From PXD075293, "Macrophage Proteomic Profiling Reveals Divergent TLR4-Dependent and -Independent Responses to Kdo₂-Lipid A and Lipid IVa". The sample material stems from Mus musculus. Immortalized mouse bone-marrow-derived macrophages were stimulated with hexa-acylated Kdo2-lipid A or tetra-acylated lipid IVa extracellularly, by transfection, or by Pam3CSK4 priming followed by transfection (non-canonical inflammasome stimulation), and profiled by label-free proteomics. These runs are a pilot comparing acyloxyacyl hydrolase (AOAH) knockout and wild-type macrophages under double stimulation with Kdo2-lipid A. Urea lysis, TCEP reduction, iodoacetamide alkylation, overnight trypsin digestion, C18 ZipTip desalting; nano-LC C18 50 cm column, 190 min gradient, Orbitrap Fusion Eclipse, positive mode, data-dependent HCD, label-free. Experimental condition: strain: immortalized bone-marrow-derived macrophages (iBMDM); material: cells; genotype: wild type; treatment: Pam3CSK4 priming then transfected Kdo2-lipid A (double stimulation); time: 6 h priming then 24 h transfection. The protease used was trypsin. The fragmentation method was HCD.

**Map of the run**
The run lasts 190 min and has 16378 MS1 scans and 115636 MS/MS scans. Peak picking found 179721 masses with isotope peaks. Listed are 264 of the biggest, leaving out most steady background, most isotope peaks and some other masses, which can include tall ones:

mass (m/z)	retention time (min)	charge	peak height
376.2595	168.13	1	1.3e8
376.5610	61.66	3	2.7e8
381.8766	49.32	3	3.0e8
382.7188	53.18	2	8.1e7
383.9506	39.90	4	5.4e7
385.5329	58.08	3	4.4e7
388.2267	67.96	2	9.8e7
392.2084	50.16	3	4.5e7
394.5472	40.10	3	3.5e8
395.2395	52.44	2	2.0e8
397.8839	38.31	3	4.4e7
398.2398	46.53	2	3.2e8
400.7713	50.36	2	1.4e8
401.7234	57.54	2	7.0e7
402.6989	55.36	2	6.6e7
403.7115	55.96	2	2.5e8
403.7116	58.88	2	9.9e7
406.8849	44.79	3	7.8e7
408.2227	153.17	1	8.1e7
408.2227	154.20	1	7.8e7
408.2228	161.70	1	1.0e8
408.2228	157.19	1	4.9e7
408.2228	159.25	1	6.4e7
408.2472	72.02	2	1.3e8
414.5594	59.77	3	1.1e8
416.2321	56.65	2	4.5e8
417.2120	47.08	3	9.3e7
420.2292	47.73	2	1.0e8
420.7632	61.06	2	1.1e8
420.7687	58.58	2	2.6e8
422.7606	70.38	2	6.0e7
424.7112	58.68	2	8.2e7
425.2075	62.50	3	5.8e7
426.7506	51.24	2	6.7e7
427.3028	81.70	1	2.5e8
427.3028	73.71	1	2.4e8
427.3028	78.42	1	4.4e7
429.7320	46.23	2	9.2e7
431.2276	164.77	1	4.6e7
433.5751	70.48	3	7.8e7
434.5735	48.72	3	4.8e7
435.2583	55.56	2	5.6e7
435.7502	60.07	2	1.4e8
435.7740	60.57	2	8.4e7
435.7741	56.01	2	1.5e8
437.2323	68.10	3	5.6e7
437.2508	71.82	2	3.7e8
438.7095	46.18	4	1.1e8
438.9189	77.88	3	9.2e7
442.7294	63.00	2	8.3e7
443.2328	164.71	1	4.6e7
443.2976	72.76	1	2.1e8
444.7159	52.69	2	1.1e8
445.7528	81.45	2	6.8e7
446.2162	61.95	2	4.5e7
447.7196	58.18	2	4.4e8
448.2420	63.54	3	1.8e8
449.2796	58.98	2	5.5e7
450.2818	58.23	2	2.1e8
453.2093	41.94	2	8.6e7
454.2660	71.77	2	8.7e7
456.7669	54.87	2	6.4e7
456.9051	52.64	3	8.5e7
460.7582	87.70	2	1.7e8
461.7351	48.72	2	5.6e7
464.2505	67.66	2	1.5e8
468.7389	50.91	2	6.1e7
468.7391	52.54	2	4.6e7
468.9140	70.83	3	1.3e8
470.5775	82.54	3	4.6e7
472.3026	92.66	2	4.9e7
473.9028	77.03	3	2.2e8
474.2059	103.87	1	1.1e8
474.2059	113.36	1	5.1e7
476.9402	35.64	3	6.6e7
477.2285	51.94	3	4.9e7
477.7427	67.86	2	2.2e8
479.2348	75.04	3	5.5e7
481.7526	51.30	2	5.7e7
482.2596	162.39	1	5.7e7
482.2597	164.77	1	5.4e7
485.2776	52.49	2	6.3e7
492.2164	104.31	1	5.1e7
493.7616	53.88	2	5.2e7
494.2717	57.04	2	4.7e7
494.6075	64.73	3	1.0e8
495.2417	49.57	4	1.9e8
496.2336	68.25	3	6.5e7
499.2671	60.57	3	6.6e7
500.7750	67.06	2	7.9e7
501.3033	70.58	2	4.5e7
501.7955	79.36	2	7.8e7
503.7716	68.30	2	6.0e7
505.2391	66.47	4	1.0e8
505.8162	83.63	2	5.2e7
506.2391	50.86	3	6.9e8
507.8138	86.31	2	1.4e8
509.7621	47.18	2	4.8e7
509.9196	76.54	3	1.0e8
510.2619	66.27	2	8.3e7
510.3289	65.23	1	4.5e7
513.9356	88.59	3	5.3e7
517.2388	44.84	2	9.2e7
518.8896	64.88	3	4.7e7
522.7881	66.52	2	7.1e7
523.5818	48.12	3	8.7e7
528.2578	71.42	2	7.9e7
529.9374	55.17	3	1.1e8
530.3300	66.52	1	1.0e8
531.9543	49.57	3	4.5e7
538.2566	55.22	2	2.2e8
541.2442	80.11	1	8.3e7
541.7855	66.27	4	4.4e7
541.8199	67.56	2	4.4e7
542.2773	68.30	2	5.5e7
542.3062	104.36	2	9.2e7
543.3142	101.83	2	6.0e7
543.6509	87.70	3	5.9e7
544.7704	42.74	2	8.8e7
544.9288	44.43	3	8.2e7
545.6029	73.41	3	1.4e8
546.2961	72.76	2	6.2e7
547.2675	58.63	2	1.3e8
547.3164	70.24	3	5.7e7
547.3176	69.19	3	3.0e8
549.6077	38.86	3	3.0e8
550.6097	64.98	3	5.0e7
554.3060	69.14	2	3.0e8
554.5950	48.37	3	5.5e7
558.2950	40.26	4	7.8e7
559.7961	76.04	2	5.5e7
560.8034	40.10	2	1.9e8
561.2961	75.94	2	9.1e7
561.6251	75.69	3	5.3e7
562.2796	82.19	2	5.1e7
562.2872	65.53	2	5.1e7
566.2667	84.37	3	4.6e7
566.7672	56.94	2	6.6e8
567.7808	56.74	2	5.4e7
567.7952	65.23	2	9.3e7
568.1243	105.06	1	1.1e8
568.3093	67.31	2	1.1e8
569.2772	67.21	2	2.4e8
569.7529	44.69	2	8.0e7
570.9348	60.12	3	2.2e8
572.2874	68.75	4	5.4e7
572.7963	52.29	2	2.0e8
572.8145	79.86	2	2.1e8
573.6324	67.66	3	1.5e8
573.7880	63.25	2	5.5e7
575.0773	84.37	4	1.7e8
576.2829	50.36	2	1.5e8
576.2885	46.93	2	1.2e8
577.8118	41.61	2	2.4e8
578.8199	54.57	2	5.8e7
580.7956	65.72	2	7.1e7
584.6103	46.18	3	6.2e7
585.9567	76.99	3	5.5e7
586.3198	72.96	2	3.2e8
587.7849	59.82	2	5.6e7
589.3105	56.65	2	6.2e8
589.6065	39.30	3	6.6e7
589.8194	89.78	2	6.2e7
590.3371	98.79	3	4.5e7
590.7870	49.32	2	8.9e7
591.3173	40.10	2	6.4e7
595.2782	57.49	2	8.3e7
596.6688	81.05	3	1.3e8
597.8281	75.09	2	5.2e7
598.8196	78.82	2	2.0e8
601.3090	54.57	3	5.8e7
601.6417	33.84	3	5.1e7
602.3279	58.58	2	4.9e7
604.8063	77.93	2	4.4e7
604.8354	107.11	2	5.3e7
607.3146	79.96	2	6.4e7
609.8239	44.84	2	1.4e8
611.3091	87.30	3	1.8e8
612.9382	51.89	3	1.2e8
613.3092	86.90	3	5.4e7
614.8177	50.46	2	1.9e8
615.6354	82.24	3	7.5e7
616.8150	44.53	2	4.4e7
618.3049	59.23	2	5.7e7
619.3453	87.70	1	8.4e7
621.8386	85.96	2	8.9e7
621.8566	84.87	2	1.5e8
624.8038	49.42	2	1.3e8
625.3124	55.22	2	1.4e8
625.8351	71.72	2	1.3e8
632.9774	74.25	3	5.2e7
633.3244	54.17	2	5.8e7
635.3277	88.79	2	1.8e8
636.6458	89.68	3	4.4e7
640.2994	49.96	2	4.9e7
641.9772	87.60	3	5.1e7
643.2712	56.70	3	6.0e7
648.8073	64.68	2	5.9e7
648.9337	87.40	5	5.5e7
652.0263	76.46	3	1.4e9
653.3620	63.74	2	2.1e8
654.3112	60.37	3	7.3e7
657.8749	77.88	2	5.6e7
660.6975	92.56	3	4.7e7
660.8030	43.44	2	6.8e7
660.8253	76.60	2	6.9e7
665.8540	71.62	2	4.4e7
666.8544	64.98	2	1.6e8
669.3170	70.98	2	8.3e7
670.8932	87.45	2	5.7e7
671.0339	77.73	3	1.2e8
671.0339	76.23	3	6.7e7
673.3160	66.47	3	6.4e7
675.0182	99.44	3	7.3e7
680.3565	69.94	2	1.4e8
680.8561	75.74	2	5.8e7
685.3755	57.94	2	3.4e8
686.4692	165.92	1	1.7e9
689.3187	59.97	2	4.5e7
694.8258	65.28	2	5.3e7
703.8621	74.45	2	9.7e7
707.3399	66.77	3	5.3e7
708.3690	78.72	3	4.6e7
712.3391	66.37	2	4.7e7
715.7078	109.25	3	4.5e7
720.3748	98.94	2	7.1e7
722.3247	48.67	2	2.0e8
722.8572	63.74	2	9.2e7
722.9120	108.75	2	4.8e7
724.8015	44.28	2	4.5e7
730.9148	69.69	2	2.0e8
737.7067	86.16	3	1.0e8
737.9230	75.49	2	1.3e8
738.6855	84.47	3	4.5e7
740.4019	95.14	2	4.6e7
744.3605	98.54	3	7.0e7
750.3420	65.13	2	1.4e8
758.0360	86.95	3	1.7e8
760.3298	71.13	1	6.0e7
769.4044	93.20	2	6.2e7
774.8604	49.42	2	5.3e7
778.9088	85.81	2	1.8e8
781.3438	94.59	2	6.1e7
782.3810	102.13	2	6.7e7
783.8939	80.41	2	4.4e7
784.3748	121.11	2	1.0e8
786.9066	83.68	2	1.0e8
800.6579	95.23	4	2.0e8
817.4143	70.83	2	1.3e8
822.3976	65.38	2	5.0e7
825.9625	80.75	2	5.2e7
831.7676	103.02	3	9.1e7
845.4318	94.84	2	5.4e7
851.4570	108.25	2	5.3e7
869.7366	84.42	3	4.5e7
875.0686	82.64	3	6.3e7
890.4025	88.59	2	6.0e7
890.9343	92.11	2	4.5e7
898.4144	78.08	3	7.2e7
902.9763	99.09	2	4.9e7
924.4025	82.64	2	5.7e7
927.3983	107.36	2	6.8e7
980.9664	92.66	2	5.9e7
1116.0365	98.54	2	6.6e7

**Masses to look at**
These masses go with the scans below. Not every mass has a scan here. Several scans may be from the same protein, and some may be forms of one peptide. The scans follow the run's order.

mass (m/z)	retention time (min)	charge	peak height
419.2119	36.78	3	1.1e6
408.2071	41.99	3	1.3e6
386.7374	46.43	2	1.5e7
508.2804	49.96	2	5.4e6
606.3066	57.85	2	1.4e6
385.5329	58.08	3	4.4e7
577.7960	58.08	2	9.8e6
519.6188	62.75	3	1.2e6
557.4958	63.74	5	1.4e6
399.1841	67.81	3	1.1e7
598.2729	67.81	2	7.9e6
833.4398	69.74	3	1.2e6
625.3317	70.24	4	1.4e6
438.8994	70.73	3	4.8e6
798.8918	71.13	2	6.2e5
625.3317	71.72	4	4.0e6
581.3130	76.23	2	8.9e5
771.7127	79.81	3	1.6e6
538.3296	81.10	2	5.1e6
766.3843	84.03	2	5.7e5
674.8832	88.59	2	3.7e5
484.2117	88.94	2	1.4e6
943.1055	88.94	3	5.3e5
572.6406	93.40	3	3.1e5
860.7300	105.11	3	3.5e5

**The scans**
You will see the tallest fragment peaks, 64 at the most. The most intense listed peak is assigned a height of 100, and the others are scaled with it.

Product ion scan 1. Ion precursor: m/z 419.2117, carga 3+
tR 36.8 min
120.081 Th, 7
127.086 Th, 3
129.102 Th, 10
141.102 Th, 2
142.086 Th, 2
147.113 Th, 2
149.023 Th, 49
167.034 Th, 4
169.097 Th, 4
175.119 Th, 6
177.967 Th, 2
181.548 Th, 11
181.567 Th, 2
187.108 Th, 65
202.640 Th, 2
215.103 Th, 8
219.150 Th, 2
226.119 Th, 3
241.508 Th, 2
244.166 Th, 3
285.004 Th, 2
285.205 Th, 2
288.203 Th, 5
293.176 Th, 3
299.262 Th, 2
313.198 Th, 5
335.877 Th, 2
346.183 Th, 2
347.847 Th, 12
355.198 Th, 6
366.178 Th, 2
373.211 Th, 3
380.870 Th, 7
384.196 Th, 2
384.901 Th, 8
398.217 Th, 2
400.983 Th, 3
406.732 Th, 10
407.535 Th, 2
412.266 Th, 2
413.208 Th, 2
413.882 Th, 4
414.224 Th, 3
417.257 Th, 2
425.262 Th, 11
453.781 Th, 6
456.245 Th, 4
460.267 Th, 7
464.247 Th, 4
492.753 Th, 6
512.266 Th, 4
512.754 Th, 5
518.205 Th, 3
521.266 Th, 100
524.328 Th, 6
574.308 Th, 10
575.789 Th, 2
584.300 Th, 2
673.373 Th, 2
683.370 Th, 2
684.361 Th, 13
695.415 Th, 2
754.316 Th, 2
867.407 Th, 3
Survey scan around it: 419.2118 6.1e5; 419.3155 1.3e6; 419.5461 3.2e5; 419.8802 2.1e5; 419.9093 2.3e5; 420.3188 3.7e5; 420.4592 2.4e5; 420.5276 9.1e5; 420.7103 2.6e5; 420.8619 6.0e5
Peptide call: DVGGDKC[Carbamidomethyl]VHLR
ID confidence: high
Identified fragments: 521.266 (y9^2), 187.108 (a2), 684.361 (y5), 347.847 (y9^3), 425.262 (y3), 406.732 (y6^2), 215.103 (b2), 380.870 (y10^3), 492.753 (y8^2), 175.119 (y1), 524.328 (y4), 288.203 (y2), 512.754 (y9-NH3^2), 512.266 (y9-H2O^2), 464.247 (y7^2), 413.208 (precursor-H2O^3), 398.217 (y6-NH3^2)

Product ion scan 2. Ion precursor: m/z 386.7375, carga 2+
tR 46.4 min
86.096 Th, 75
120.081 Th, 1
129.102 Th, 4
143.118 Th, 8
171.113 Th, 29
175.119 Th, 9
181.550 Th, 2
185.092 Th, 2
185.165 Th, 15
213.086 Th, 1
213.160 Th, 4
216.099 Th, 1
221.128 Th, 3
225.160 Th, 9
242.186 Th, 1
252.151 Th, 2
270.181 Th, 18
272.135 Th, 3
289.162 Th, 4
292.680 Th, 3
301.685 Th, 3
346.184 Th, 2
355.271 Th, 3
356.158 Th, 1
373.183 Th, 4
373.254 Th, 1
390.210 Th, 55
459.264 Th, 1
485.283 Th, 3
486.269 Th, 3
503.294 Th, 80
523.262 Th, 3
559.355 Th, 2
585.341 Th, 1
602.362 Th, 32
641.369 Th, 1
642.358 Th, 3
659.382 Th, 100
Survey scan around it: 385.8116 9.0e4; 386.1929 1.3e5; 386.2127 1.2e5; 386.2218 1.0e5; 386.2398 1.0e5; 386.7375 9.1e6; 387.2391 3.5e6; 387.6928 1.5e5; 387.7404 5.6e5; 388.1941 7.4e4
Peptide call: IGVITNR
ID confidence: fairly high
Identified fragments: 659.382 (y6), 503.294 (y4), 86.096 (immonium L/I), 390.210 (y3), 602.362 (y5), 171.113 (b2), 270.181 (b3), 185.165 (int(VI-CO)), 175.119 (y1), 143.118 (a2), 213.160 (int(VI)), 289.162 (y2), 373.183 (y3-NH3), 486.269 (y4-NH3), 272.135 (y2-NH3), 292.680 (y5-H2O^2), 642.358 (y6-NH3), 301.685 (y5^2), 485.283 (y4-H2O), 252.151 (y4^2), 641.369 (y6-H2O), 585.341 (y5-NH3), 242.186 (a3), 216.099 (int(TN))

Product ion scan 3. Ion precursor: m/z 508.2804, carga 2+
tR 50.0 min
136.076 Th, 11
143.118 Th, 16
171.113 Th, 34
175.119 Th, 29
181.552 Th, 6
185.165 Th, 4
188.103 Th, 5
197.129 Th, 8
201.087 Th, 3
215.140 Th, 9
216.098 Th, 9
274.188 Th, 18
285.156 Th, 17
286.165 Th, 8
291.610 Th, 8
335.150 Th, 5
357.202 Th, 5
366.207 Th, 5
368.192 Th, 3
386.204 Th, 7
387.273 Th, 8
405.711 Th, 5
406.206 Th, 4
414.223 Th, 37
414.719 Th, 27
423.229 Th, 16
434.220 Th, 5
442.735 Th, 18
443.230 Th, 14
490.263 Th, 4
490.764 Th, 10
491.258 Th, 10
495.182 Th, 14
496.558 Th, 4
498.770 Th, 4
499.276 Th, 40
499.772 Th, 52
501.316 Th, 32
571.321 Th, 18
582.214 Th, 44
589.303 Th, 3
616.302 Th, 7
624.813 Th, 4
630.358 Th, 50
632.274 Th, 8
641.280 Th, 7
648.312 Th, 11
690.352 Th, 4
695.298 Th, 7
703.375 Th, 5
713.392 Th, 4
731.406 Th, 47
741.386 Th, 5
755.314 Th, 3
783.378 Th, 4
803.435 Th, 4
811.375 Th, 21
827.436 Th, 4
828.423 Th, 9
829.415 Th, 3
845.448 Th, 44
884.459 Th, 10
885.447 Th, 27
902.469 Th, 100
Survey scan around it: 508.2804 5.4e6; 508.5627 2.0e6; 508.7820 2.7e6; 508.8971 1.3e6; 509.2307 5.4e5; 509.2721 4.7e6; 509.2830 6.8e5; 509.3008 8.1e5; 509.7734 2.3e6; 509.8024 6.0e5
Peptide call: IGNTENLVR
ID confidence: high
Identified fragments: 902.469 (y8), 499.772 (precursor-NH3^2), 630.358 (y5), 731.406 (y6), 845.448 (y7), 499.276 (precursor-H2O^2), 414.223 (y7-H2O^2), 171.113 (b2), 501.316 (y4), 175.119 (y1), 885.447 (y8-NH3), 414.719 (y7-NH3^2), 442.735 (y8-H2O^2), 274.188 (y2), 285.156 (b3), 423.229 (y7^2), 143.118 (a2), 443.230 (y8-NH3^2), 884.459 (y8-H2O), 828.423 (y7-NH3), 216.098 (int(NT)), 387.273 (y3), 386.204 (b4), 188.103 (int(NT-CO)), 357.202 (y6-H2O^2), 366.207 (y6^2), 713.392 (y6-H2O), 827.436 (y7-H2O), 368.192 (b4-H2O)

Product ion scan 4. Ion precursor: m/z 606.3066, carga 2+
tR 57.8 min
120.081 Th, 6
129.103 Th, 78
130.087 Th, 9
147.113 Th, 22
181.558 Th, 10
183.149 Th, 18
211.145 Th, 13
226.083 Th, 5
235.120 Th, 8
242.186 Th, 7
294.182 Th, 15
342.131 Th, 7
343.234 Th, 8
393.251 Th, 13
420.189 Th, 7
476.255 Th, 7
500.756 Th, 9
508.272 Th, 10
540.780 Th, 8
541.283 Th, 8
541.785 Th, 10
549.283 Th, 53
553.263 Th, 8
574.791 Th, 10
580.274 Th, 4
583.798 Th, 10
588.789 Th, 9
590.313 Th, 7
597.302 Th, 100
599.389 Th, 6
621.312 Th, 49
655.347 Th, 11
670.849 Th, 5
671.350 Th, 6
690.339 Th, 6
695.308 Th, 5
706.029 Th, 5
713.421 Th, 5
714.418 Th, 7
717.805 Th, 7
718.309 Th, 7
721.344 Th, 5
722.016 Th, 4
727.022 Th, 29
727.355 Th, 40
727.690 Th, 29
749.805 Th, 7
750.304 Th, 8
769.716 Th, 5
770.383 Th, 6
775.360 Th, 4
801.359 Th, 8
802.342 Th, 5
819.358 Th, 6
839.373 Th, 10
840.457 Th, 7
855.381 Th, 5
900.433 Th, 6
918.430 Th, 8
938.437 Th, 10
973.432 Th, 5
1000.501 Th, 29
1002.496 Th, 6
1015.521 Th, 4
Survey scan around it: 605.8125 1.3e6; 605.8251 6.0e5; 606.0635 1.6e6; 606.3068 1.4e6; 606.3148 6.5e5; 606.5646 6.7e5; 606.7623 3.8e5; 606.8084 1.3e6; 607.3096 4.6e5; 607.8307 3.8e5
Peptide call: ENQK[Carbamidomethyl]FDVFK
ID confidence: medium
Identified fragments: 597.302 (precursor-H2O^2), 129.103 (y1-H2O), 147.113 (y1), 294.182 (y2), 393.251 (y3), 655.347 (y5), 541.785 (y8^2), 508.272 (y4), 130.087 (y1-NH3), 918.430 (b7), 801.359 (b6-H2O), 476.255 (y7-NH3^2), 840.457 (y6), 819.358 (b6), 900.433 (b7-H2O), 120.081 (immonium F), 226.083 (b2-H2O), 802.342 (b6-NH3)

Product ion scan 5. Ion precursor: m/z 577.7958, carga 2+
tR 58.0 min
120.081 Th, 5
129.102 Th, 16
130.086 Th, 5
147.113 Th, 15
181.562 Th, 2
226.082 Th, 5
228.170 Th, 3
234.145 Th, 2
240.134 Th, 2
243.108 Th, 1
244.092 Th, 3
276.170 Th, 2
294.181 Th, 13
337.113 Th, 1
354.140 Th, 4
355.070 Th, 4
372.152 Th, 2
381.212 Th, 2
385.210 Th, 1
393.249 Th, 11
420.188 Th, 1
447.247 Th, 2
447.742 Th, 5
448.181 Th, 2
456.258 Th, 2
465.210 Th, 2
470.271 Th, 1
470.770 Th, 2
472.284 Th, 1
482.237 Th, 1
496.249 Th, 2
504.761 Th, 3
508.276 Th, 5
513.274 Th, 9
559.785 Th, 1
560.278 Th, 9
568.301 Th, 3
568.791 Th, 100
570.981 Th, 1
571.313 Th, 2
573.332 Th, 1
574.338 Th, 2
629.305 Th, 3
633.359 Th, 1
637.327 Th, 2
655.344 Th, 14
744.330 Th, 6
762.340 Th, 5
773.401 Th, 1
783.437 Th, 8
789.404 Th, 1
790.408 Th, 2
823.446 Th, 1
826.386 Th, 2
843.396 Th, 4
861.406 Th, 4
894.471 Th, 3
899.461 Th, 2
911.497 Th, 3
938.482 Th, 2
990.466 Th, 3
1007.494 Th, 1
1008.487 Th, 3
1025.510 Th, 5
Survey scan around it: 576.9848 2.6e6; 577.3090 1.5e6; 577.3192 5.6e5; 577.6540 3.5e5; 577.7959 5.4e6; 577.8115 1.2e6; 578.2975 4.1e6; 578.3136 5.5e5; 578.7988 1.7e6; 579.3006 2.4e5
Peptide call: ENQKFDVFK
ID confidence: high
Identified fragments: 568.791 (precursor-H2O^2), 129.102 (y1-H2O), 147.113 (y1), 655.344 (y5), 294.181 (y2), 393.249 (y3), 513.274 (y8^2), 783.437 (y6), 744.330 (b6-H2O), 508.276 (y4), 130.086 (y1-NH3), 226.082 (b2-H2O), 120.081 (immonium F), 762.340 (b6), 447.742 (y7-NH3^2), 843.396 (b7-H2O), 861.406 (b7), 354.140 (b3-H2O), 911.497 (y7), 1008.487 (b8), 990.466 (b8-H2O), 504.761 (y8-NH3^2), 244.092 (b2), 629.305 (b5-H2O), 894.471 (y7-NH3), 447.247 (y7-H2O^2), 372.152 (b3), 637.327 (y5-H2O), 276.170 (y2-H2O), 482.237 (b4-H2O), 243.108 (int(NQ))
Probably mixed in: KSDVETIFSK [z=2] - 234.145 (y2), 381.212 (y3), 773.401 (b7), 938.482 (y8), 1025.510 (y9)

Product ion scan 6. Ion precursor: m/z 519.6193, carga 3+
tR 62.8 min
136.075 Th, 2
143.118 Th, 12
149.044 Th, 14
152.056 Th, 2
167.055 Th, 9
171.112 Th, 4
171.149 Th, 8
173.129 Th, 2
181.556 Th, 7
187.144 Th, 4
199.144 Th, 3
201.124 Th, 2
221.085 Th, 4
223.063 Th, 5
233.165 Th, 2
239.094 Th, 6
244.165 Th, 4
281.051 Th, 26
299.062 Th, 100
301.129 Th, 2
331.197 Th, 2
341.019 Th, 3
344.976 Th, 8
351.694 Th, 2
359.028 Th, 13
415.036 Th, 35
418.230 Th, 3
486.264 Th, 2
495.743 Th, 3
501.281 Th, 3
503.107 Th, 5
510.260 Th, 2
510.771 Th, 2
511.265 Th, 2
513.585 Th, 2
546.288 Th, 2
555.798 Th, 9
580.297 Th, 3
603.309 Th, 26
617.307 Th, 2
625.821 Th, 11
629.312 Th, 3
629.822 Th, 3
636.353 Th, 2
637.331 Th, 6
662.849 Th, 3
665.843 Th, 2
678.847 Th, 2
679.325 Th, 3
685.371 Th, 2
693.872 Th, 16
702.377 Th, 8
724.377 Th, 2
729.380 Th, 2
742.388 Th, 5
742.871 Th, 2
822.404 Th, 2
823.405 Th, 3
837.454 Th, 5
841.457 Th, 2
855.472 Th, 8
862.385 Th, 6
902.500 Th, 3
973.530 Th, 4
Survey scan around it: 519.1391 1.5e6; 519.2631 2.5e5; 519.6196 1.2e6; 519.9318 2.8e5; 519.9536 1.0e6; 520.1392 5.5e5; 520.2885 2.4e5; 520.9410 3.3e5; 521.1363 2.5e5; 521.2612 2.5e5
Peptide call: GLIYHASLVGQSSPK
ID confidence: high
Identified fragments: 603.309 (y6), 693.872 (y13^2), 143.118 (a2), 555.798 (y11^2), 855.472 (b8), 702.377 (y7), 637.331 (y12^2), 837.454 (b8-H2O), 742.388 (b7), 244.165 (y2), 171.112 (b2), 973.530 (y10), 902.500 (y9), 418.230 (y4), 136.075 (immonium Y), 351.694 (y7^2), 546.288 (y5), 724.377 (b7-H2O), 331.197 (y3)

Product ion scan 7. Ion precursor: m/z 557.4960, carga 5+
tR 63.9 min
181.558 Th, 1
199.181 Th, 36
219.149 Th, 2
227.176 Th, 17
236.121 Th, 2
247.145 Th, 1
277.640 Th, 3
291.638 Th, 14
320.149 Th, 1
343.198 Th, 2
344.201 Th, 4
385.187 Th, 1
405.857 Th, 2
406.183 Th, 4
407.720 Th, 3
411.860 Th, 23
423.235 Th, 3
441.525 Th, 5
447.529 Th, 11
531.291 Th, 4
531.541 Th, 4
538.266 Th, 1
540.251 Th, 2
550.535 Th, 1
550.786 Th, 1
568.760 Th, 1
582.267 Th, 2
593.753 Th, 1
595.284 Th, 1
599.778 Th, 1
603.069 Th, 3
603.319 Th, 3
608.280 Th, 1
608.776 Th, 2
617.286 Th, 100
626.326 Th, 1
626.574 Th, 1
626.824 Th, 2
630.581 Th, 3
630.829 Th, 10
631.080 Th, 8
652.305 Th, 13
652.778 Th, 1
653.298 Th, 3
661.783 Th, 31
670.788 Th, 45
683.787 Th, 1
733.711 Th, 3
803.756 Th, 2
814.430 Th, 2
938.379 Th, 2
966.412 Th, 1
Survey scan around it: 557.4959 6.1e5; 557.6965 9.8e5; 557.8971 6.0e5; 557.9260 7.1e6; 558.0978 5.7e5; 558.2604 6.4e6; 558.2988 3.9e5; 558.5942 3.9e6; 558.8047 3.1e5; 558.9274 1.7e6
Peptide call: VFQPLPHENKPLTLSSYQTNK[Carbamidomethyl]ER
ID confidence: very low
Alternative assignments: VFQPLPHENKPLTLSSYQTNKE[Carbamidomethyl]R, very low
The peaks do not settle the modification site.
Identified fragments (top candidate): 407.720 (y6-H2O^2), 603.319 (y4), 733.711 (y18^3), 219.149 (a2), 803.756 (y20^3), 814.430 (y6-H2O), 247.145 (b2)

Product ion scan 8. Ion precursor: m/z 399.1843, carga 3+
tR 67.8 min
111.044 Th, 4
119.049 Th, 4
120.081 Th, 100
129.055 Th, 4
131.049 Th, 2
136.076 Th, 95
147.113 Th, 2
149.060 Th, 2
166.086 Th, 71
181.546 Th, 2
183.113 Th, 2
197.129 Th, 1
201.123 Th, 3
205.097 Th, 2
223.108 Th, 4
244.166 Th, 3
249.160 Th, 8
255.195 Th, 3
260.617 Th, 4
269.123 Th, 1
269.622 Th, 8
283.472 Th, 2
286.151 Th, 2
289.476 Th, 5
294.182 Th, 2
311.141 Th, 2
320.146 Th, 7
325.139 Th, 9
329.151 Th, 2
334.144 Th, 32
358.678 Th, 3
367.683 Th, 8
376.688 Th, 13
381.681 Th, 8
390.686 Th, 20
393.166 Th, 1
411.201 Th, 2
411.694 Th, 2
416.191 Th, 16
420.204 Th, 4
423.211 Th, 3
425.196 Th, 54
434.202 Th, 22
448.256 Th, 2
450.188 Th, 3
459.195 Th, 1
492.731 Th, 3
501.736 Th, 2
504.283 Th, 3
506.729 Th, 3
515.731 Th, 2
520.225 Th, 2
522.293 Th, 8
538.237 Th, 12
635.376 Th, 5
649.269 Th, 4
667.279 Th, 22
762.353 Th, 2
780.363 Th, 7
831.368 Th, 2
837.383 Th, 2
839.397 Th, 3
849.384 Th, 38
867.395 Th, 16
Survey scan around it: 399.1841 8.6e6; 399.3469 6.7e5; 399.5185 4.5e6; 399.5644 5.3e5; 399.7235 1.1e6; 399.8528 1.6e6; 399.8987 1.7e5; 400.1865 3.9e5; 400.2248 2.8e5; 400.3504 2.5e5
Peptide call: ERHDELSYF
ID confidence: high
Identified fragments: 120.081 (immonium F), 136.076 (immonium Y), 166.086 (y1), 425.196 (b7-H2O^2), 849.384 (b7-H2O), 334.144 (b5^2), 434.202 (b7^2), 667.279 (b5), 390.686 (b6^2), 867.395 (b7), 538.237 (b4), 325.139 (b5-H2O^2), 269.622 (b4^2), 381.681 (b6-H2O^2), 780.363 (b6), 649.269 (b5-H2O), 260.617 (b4-H2O^2), 506.729 (b8-H2O^2), 839.397 (a7), 423.211 (b3), 201.123 (int(LS)), 520.225 (b4-H2O), 311.141 (y2-H2O), 329.151 (y2), 183.113 (int(LS-H2O)), 515.731 (b8^2), 286.151 (b2), 762.353 (b6-H2O), 269.123 (b2-NH3)

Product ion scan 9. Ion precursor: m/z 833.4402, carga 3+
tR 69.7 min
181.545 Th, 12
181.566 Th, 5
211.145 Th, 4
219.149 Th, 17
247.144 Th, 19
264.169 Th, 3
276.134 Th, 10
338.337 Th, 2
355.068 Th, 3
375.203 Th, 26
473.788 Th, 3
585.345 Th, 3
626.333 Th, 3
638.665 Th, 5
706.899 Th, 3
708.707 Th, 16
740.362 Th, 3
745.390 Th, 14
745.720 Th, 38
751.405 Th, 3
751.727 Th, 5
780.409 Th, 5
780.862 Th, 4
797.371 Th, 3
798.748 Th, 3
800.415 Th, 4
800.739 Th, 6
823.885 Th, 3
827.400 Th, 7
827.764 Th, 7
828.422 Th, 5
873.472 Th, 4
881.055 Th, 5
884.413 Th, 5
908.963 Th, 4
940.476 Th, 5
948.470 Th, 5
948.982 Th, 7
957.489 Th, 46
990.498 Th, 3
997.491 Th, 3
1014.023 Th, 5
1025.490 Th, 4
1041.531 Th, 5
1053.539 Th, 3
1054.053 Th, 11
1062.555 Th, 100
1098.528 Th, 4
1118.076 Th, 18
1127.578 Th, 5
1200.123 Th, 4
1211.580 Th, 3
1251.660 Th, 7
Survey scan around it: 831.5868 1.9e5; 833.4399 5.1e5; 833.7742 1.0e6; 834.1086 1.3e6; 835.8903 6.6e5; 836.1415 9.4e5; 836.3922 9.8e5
Peptide call: VFQPLPH[Carbamidomethyl]ENKPLTLSSYQTNK
ID confidence: low
Alternative assignments: VFQPLPHE[Carbamidomethyl]NKPLTLSSYQTNK, very low
The peaks do not settle the modification site.
Identified fragments (top candidate): 1062.555 (y18^2), 957.489 (y16^2), 375.203 (b3), 247.144 (b2), 1118.076 (y19-NH3^2), 219.149 (a2), 708.707 (y18^3), 1054.053 (y18-NH3^2), 276.134 (int(FQ)), 1251.660 (y11), 827.764 (precursor-NH3^3), 948.982 (y16-NH3^2), 1041.531 (y9), 940.476 (y8), 1014.023 (y17^2), 1200.123 (y20^2), 800.415 (y20^3), 211.145 (int(PL)), 908.963 (y15^2), 740.362 (y6), 626.333 (y11^2), 585.345 (b5)

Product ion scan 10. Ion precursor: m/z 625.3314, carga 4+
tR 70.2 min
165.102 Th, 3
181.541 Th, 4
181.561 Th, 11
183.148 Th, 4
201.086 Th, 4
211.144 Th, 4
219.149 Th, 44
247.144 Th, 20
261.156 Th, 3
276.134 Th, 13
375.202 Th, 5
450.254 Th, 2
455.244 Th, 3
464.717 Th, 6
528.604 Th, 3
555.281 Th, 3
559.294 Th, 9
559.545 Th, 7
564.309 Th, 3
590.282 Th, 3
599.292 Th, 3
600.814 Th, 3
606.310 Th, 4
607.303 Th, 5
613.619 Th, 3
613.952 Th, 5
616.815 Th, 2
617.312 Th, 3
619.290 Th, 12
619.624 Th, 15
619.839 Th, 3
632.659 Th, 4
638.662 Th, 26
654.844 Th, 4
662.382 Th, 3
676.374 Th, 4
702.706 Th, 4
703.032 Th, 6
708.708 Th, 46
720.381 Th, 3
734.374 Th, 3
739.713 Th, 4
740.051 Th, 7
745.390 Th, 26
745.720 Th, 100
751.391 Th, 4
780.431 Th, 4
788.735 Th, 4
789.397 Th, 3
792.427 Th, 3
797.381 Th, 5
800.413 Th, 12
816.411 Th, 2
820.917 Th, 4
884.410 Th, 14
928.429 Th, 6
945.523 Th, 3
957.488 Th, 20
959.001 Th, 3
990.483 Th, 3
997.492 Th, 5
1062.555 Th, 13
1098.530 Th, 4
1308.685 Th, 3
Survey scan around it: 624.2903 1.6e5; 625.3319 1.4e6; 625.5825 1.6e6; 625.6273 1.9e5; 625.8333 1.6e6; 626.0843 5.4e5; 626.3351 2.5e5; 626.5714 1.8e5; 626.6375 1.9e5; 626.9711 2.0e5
Peptide call: no reliable match

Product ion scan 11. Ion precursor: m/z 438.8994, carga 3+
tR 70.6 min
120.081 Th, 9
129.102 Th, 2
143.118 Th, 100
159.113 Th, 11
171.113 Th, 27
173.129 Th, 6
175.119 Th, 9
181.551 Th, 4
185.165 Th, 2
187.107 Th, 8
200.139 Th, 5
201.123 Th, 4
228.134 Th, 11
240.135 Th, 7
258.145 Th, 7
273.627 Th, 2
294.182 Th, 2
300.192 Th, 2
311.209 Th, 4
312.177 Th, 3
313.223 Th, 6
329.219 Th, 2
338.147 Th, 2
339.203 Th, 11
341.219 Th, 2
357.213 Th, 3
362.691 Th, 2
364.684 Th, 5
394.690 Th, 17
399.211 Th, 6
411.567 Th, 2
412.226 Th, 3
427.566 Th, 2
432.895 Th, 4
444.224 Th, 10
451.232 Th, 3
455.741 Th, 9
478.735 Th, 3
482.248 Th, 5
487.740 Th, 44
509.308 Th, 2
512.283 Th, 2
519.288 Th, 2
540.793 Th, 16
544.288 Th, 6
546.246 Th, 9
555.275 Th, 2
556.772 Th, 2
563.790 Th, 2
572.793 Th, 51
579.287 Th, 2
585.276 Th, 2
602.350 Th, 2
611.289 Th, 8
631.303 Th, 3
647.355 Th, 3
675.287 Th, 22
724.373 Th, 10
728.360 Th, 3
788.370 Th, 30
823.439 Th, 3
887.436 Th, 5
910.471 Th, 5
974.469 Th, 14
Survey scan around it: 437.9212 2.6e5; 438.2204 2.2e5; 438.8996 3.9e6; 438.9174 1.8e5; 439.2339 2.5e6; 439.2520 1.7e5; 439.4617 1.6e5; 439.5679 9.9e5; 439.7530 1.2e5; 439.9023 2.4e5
Peptide call: GLGISVLEM[Oxidation]SHR
ID confidence: high
Identified fragments: 143.118 (a2), 572.793 (y10^2), 487.740 (y8^2), 788.370 (y6), 171.113 (b2), 675.287 (y5), 394.690 (y6^2), 540.793 (y10-CH4SO^2), 974.469 (y8), 159.113 (int(SV-CO)), 228.134 (b3), 444.224 (y7^2), 724.373 (y6-CH4SO), 455.741 (y8-CH4SO^2), 175.119 (y1), 546.246 (y4), 611.289 (y5-CH4SO), 187.107 (int(SV)), 258.145 (int(GIS)), 240.135 (int(GIS-H2O)), 173.129 (int(IS-CO)), 313.223 (a4), 399.211 (y3), 887.436 (y7), 200.139 (a3), 482.248 (y4-CH4SO), 910.471 (y8-CH4SO), 432.895 (precursor-H2O^3), 201.123 (int(IS)), 357.213 (int(GISV)), 478.735 (y8-H2O^2), 312.177 (y2), 412.226 (y7-CH4SO^2), 823.439 (y7-CH4SO), 362.691 (y6-CH4SO^2), 563.790 (y10-H2O^2), 341.219 (b4), 300.192 (int(ISV)), 509.308 (b6-H2O), 273.627 (y4^2), 338.147 (y5^2)

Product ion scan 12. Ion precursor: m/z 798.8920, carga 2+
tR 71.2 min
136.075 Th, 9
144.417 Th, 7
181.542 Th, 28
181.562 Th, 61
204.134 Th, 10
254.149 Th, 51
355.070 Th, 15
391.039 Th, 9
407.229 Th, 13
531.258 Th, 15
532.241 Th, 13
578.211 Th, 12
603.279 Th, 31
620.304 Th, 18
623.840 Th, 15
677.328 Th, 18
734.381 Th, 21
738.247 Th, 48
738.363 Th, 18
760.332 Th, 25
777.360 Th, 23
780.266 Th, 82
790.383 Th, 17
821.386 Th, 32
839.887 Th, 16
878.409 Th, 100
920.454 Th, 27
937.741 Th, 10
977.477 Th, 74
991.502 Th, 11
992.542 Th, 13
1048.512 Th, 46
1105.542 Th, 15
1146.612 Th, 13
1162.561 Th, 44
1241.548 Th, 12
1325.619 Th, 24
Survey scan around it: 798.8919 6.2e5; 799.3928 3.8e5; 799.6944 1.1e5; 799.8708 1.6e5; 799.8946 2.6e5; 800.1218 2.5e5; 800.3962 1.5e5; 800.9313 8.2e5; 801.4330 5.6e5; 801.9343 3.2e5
Peptide call: ASLYNAVTTEDVEK[Carbamidomethyl]
ID confidence: very low
Alternative assignments: ASLYNAVTTEDVE[Carbamidomethyl]K, very low; ASLYNAVTTE[Carbamidomethyl]DVEK, very low; ASLYNAVTTED[Carbamidomethyl]VEK, very low
The peaks do not settle the modification site.
Identified fragments (top candidate): 878.409 (y7), 977.477 (y8), 254.149 (b3-H2O), 1048.512 (y9), 1162.561 (y10), 603.279 (b6-NH3), 760.332 (y6-NH3), 1325.619 (y11), 777.360 (y6), 620.304 (b6), 790.383 (precursor-NH3^2), 531.258 (b5-H2O), 532.241 (b5-NH3), 204.134 (y1), 136.075 (immonium Y)

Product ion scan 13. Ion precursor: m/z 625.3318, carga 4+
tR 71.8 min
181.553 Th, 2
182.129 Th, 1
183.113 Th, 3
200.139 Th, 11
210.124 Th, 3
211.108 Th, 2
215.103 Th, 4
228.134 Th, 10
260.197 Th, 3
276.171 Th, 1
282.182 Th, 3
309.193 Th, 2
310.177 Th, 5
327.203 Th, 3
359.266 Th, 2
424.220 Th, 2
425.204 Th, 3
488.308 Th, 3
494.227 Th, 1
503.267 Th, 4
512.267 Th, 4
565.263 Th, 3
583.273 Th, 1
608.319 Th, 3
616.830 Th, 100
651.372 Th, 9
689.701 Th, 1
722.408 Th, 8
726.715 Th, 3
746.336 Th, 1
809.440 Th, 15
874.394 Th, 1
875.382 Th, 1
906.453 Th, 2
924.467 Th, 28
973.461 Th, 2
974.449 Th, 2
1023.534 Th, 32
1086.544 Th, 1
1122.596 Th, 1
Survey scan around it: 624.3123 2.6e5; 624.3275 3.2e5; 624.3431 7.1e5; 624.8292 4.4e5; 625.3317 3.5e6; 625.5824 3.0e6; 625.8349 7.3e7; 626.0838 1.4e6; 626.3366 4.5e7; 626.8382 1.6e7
Peptide call: no peptide assigned

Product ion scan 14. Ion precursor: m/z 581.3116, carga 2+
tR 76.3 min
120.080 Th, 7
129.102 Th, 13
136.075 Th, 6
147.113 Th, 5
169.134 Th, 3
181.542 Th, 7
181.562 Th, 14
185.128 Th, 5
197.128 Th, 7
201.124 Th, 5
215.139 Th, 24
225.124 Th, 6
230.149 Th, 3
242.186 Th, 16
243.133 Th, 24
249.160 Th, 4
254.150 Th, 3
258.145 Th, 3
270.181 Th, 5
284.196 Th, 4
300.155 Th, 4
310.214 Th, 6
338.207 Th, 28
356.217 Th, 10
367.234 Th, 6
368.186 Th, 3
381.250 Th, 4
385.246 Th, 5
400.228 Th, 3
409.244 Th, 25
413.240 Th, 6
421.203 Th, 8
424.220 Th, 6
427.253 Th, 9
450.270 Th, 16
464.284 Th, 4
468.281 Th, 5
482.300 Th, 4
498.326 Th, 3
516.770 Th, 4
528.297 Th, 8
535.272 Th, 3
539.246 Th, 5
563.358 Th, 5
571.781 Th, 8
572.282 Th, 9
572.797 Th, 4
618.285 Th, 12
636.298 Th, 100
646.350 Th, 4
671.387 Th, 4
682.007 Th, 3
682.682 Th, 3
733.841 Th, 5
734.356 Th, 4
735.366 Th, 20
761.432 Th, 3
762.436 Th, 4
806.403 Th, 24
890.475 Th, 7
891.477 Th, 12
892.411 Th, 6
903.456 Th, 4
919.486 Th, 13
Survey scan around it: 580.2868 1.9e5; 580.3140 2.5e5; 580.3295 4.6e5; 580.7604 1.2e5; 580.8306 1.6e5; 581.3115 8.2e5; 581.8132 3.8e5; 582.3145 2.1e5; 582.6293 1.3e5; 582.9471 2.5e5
Peptide call: ELLAVPN[Deamidated]NYK
ID confidence: high
Identified fragments: 636.298 (y5), 338.207 (b3-H2O), 409.244 (b4-H2O), 215.139 (a2), 243.133 (b2), 806.403 (y7), 735.366 (y6), 919.486 (y8), 129.102 (y1-H2O), 356.217 (b3), 427.253 (b4), 197.128 (int(VP)), 225.124 (b2-H2O), 424.220 (y3), 136.075 (immonium Y), 539.246 (y4), 185.128 (int(LA)), 147.113 (y1), 381.250 (int(LAVP)), 572.797 (precursor-NH3^2), 284.196 (int(LAV)), 169.134 (int(VP-CO)), 368.186 (y6^2)

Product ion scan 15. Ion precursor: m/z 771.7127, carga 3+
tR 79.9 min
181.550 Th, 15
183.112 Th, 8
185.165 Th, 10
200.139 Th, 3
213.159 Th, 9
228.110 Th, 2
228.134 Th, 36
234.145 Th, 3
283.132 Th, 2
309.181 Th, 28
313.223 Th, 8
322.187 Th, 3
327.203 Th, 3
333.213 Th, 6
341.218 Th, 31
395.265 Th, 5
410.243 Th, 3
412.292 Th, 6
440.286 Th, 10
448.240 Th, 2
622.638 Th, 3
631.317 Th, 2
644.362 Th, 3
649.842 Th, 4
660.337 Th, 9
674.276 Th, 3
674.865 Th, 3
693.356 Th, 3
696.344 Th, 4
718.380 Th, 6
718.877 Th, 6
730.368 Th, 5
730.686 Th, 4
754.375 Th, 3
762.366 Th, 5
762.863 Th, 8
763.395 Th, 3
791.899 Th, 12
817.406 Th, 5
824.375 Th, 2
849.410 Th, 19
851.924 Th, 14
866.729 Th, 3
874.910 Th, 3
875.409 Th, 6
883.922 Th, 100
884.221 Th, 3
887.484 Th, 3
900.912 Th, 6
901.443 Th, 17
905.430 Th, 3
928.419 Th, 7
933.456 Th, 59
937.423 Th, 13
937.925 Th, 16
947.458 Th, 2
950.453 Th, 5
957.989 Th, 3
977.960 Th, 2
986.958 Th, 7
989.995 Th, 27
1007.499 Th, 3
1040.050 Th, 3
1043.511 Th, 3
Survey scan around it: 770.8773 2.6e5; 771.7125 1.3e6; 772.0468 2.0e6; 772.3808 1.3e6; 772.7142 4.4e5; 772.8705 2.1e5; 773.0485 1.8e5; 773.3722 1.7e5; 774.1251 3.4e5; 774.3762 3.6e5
Peptide call: GAVLVC[Carbamidomethyl]DM[Dioxidation]SSNFLSRPVDVSK
ID confidence: fairly high
Identified fragments: 933.456 (b17^2), 228.134 (b3), 341.218 (b4), 937.925 (y16^2 M+1), 937.423 (y16^2), 440.286 (b5), 185.165 (int(VL-CO)), 213.159 (int(VL)), 313.223 (a4), 928.419 (y16-H2O^2), 986.958 (y17^2), 333.213 (y3), 412.292 (a5), 875.409 (b16-H2O^2 M+1), 718.877 (y13^2 M+1), 718.380 (y13^2), 200.139 (a3), 674.865 (y12^2), 874.910 (b16-H2O^2), 644.362 (y6), 234.145 (y2), 977.960 (y17-H2O^2), 448.240 (y4)

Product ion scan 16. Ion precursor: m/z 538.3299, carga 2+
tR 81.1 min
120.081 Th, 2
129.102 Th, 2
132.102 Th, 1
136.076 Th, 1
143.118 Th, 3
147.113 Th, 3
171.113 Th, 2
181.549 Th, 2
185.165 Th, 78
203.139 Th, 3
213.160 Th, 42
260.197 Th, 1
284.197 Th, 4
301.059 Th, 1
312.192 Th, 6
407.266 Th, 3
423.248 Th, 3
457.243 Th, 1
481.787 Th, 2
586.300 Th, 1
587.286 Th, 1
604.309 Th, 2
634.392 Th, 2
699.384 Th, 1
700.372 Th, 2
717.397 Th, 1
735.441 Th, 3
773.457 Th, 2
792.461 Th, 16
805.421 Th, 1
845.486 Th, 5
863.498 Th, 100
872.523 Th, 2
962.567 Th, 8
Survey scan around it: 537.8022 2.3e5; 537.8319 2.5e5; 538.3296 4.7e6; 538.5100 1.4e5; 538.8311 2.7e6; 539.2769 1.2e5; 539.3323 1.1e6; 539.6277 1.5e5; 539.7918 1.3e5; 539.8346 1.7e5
Peptide call: IVAGTNLFIK
ID confidence: high
Identified fragments: 863.498 (y8), 185.165 (a2), 213.160 (b2), 792.461 (y7), 962.567 (y9), 845.486 (y8-H2O), 284.197 (b3), 423.248 (y8-H2O^2), 407.266 (y3), 147.113 (y1), 735.441 (y6), 143.118 (int(VA-CO)), 481.787 (y9^2), 171.113 (int(VA)), 129.102 (y1-H2O), 634.392 (y5), 120.081 (immonium F), 260.197 (y2)

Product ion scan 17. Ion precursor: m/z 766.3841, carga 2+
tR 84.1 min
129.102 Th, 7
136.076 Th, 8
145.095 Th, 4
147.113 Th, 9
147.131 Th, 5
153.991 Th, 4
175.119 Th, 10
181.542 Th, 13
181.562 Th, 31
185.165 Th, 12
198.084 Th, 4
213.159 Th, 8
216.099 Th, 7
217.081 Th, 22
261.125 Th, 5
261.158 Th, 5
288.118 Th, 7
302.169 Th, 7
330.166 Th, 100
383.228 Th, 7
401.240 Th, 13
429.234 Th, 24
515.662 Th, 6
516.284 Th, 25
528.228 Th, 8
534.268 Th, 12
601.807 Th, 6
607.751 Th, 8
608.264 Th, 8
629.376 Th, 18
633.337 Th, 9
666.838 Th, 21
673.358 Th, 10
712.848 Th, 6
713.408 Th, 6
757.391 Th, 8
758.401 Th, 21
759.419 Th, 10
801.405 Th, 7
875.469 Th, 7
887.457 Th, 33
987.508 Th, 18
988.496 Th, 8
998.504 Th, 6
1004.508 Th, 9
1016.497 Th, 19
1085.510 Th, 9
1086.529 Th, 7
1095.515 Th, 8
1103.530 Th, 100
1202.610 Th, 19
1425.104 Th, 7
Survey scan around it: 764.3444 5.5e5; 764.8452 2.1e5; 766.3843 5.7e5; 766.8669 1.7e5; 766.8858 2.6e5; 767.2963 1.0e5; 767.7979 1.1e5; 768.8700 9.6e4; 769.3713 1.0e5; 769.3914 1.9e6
Peptide call: TDLVSEEELNNLR
ID confidence: high
Identified fragments: 330.166 (b3), 1103.530 (y9), 887.457 (y7), 516.284 (y4), 429.234 (b4), 217.081 (b2), 758.401 (y6), 1016.497 (b9), 1202.610 (y10), 629.376 (y5), 401.240 (a4), 185.165 (int(LV-CO)), 175.119 (y1), 1085.510 (y9-H2O), 213.159 (int(LV)), 757.391 (precursor-H2O^2), 302.169 (a3), 998.504 (y8-H2O), 601.807 (y10^2)

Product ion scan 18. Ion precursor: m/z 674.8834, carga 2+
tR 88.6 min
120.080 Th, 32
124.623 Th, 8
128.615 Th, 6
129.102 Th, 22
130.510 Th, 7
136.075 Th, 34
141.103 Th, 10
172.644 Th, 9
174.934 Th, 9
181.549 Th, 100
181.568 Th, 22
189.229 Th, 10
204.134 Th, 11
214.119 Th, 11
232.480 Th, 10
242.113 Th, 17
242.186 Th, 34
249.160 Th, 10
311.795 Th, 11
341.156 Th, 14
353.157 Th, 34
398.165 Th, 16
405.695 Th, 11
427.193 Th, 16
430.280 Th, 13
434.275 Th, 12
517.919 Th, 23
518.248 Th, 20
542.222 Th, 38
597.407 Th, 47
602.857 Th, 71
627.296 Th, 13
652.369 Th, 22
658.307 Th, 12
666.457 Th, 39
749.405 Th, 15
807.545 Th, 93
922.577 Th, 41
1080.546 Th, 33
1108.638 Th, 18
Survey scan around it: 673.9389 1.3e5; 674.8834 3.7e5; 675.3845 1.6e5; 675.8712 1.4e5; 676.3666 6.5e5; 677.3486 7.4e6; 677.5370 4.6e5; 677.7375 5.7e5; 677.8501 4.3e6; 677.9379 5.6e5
Peptide call: [Carbamidomethyl]-SPGQDPIPIVLR
ID confidence: low
Identified fragments: 807.545 (y7), 602.857 (y11^2), 597.407 (y5), 922.577 (y8), 542.222 (b5), 242.113 (b2), 427.193 (b4), 398.165 (int(PGQD)), 214.119 (a2)

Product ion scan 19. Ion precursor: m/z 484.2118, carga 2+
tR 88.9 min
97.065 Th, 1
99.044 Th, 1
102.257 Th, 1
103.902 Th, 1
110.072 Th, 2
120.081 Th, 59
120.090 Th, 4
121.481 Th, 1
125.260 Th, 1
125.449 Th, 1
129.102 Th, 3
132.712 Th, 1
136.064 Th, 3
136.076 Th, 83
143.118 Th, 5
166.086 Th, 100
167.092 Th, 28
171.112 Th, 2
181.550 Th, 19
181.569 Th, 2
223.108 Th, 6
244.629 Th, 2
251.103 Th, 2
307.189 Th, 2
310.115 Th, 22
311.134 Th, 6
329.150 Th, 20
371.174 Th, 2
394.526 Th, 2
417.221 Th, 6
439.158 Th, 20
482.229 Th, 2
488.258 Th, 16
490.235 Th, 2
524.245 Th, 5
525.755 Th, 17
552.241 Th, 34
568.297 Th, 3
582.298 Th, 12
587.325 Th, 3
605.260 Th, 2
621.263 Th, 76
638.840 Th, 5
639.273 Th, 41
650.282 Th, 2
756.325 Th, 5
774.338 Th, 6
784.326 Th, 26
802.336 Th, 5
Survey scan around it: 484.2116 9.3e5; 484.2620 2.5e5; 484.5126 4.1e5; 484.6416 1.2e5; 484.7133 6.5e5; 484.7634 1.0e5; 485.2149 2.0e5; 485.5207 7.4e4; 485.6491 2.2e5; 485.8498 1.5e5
Peptide call: [Carbamidomethyl]-HDELSYF
ID confidence: very low
Alternative assignments: H[Carbamidomethyl]DELSYF, very low; HD[Carbamidomethyl]ELSYF, very low
The peaks do not settle the modification site.
Identified fragments (top candidate): 166.086 (y1), 136.076 (immonium Y), 621.263 (b5-H2O), 120.081 (immonium F), 639.273 (b5), 552.241 (b4), 167.092 (a1), 784.326 (b6-H2O), 310.115 (b2), 329.150 (y2), 439.158 (b3), 311.134 (b5-H2O^2), 223.108 (int(SY-CO)), 774.338 (a6), 524.245 (a4), 802.336 (b6), 251.103 (int(SY)), 110.072 (immonium H)

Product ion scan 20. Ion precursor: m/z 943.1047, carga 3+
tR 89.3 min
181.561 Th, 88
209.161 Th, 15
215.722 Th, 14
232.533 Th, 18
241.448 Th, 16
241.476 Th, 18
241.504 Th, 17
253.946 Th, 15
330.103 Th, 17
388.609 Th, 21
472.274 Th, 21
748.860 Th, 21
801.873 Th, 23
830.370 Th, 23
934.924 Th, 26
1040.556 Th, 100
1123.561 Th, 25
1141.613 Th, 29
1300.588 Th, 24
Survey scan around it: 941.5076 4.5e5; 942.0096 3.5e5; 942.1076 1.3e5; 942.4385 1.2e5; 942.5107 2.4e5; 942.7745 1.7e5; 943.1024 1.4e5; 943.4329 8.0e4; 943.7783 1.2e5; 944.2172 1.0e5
Peptide call: no peptide assigned

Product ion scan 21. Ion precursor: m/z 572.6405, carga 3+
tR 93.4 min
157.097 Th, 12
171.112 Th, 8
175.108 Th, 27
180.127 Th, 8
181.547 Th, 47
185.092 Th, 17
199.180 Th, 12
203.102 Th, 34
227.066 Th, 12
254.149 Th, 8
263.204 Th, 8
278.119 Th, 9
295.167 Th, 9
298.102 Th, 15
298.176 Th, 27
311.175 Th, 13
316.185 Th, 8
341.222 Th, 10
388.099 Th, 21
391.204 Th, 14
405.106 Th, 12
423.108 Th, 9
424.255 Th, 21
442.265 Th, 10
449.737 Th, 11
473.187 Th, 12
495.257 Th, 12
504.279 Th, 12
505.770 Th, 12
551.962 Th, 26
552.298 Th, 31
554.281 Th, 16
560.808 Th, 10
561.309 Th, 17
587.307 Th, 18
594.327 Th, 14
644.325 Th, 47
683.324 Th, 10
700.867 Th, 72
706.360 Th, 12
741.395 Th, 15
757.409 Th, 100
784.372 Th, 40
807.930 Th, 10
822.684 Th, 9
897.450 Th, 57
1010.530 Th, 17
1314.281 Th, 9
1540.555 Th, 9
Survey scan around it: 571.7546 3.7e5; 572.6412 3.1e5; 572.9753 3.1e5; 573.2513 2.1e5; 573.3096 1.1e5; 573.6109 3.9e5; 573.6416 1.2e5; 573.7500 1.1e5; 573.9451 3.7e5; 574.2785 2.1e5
Peptide call: TTLLNYILTEQHNR
ID confidence: high
Identified fragments: 757.409 (y12^2), 700.867 (y11^2), 897.450 (y7), 644.325 (y10^2), 784.372 (y6), 203.102 (b2), 298.176 (b3-H2O), 175.108 (a2), 587.307 (y9^2), 1010.530 (y8), 185.092 (b2-H2O), 554.281 (y4), 504.279 (int(LLNY)), 505.770 (y8^2), 683.324 (y5), 807.930 (y13^2), 442.265 (int(TLLN)), 316.185 (b3)

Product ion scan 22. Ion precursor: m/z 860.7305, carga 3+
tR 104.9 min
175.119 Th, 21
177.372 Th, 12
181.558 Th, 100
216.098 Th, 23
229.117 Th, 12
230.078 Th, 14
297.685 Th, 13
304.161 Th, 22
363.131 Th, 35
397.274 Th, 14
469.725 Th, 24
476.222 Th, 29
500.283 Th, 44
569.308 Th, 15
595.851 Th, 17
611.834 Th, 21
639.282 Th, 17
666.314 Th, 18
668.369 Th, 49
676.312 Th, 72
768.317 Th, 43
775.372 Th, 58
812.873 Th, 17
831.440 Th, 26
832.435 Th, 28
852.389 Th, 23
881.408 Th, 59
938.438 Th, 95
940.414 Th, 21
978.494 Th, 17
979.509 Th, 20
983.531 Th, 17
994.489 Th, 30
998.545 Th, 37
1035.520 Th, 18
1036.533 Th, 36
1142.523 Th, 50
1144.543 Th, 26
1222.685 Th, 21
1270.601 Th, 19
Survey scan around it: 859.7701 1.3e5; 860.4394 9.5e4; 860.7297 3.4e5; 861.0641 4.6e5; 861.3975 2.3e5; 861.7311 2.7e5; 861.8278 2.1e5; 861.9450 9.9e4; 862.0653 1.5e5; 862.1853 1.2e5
Peptide call: SQM[Oxidation]IYEIIDNSQGFYVC[Carbamidomethyl]P[Oxidation]VER
ID confidence: medium
Identified fragments: 938.438 (y7), 676.312 (y5), 881.408 (b7), 775.372 (y6), 1142.523 (y9), 768.317 (b6), 363.131 (b3), 994.489 (b8), 476.222 (b4), 469.725 (y7^2), 216.098 (b2), 304.161 (y2), 175.119 (y1), 1270.601 (y10), 639.282 (b5), 230.078 (int(DN)), 229.117 (int(ID))

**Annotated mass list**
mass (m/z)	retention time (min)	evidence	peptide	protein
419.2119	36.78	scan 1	DVGGDKC[Carbamidomethyl]VHLR	Cstb
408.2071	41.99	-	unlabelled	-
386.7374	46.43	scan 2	IGVITNR	Rps4x
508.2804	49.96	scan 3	IGNTENLVR	Psat1
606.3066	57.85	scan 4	ENQK[Carbamidomethyl]FDVFK (uncertain)	Cstb, if the peptide is right
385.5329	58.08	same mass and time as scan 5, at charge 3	ENQKFDVFK	Cstb
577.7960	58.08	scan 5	ENQKFDVFK	Cstb
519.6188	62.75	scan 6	GLIYHASLVGQSSPK	Nop58
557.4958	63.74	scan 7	VFQPLPHENKPLTLSSYQTNK[Carbamidomethyl]ER (only a guess)	Cstb, if the peptide is right
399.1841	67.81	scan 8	ERHDELSYF	Cstb
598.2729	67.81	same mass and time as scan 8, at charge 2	ERHDELSYF	Cstb
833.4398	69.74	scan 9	VFQPLPH[Carbamidomethyl]ENKPLTLSSYQTNK (only a guess)	Cstb, if the peptide is right
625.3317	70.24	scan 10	unlabelled	-
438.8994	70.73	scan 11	GLGISVLEM[Oxidation]SHR	Psat1
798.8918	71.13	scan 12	ASLYNAVTTEDVEK[Carbamidomethyl] (only a guess)	Psat1, if the peptide is right
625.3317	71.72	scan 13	unlabelled	-
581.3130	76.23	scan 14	ELLAVPN[Deamidated]NYK	Psat1
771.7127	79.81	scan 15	GAVLVC[Carbamidomethyl]DM[Dioxidation]SSNFLSRPVDVSK	Psat1
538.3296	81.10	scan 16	IVAGTNLFIK	Cstb
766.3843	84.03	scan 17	TDLVSEEELNNLR	Zng1
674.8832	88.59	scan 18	[Carbamidomethyl]-SPGQDPIPIVLR (only a guess)	Arhgap1, if the peptide is right
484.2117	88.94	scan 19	[Carbamidomethyl]-HDELSYF (only a guess)	Cstb, if the peptide is right
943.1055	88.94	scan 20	unlabelled	-
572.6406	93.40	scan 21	TTLLNYILTEQHNR	Zng1
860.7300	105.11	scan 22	SQM[Oxidation]IYEIIDNSQGFYVC[Carbamidomethyl]P[Oxidation]VER (uncertain)	Psat1, if the peptide is right

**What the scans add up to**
- Scans 1, 5, 8 and 16: 4 peptides of Cystatin-B (Cstb, Q62426). These scans cover residues 31-39, 47-56, 58-68 and 90-98 of its 98 residues. Scans 4, 7, 9 and 19 may belong here too.
- Scans 3, 11, 14 and 15: 4 peptides of Phosphoserine aminotransferase (Psat1, Q99K85). These scans cover residues 34-45, 53-71 and 170-190 of its 370 residues. Scans 12 and 22 may belong here too.
- Scans 17 and 21: 2 peptides of Zinc-regulated GTPase metalloprotein activator 1 (Zng1, Q8VEH6). These scans cover residues 54-67 and 203-215 of its 393 residues.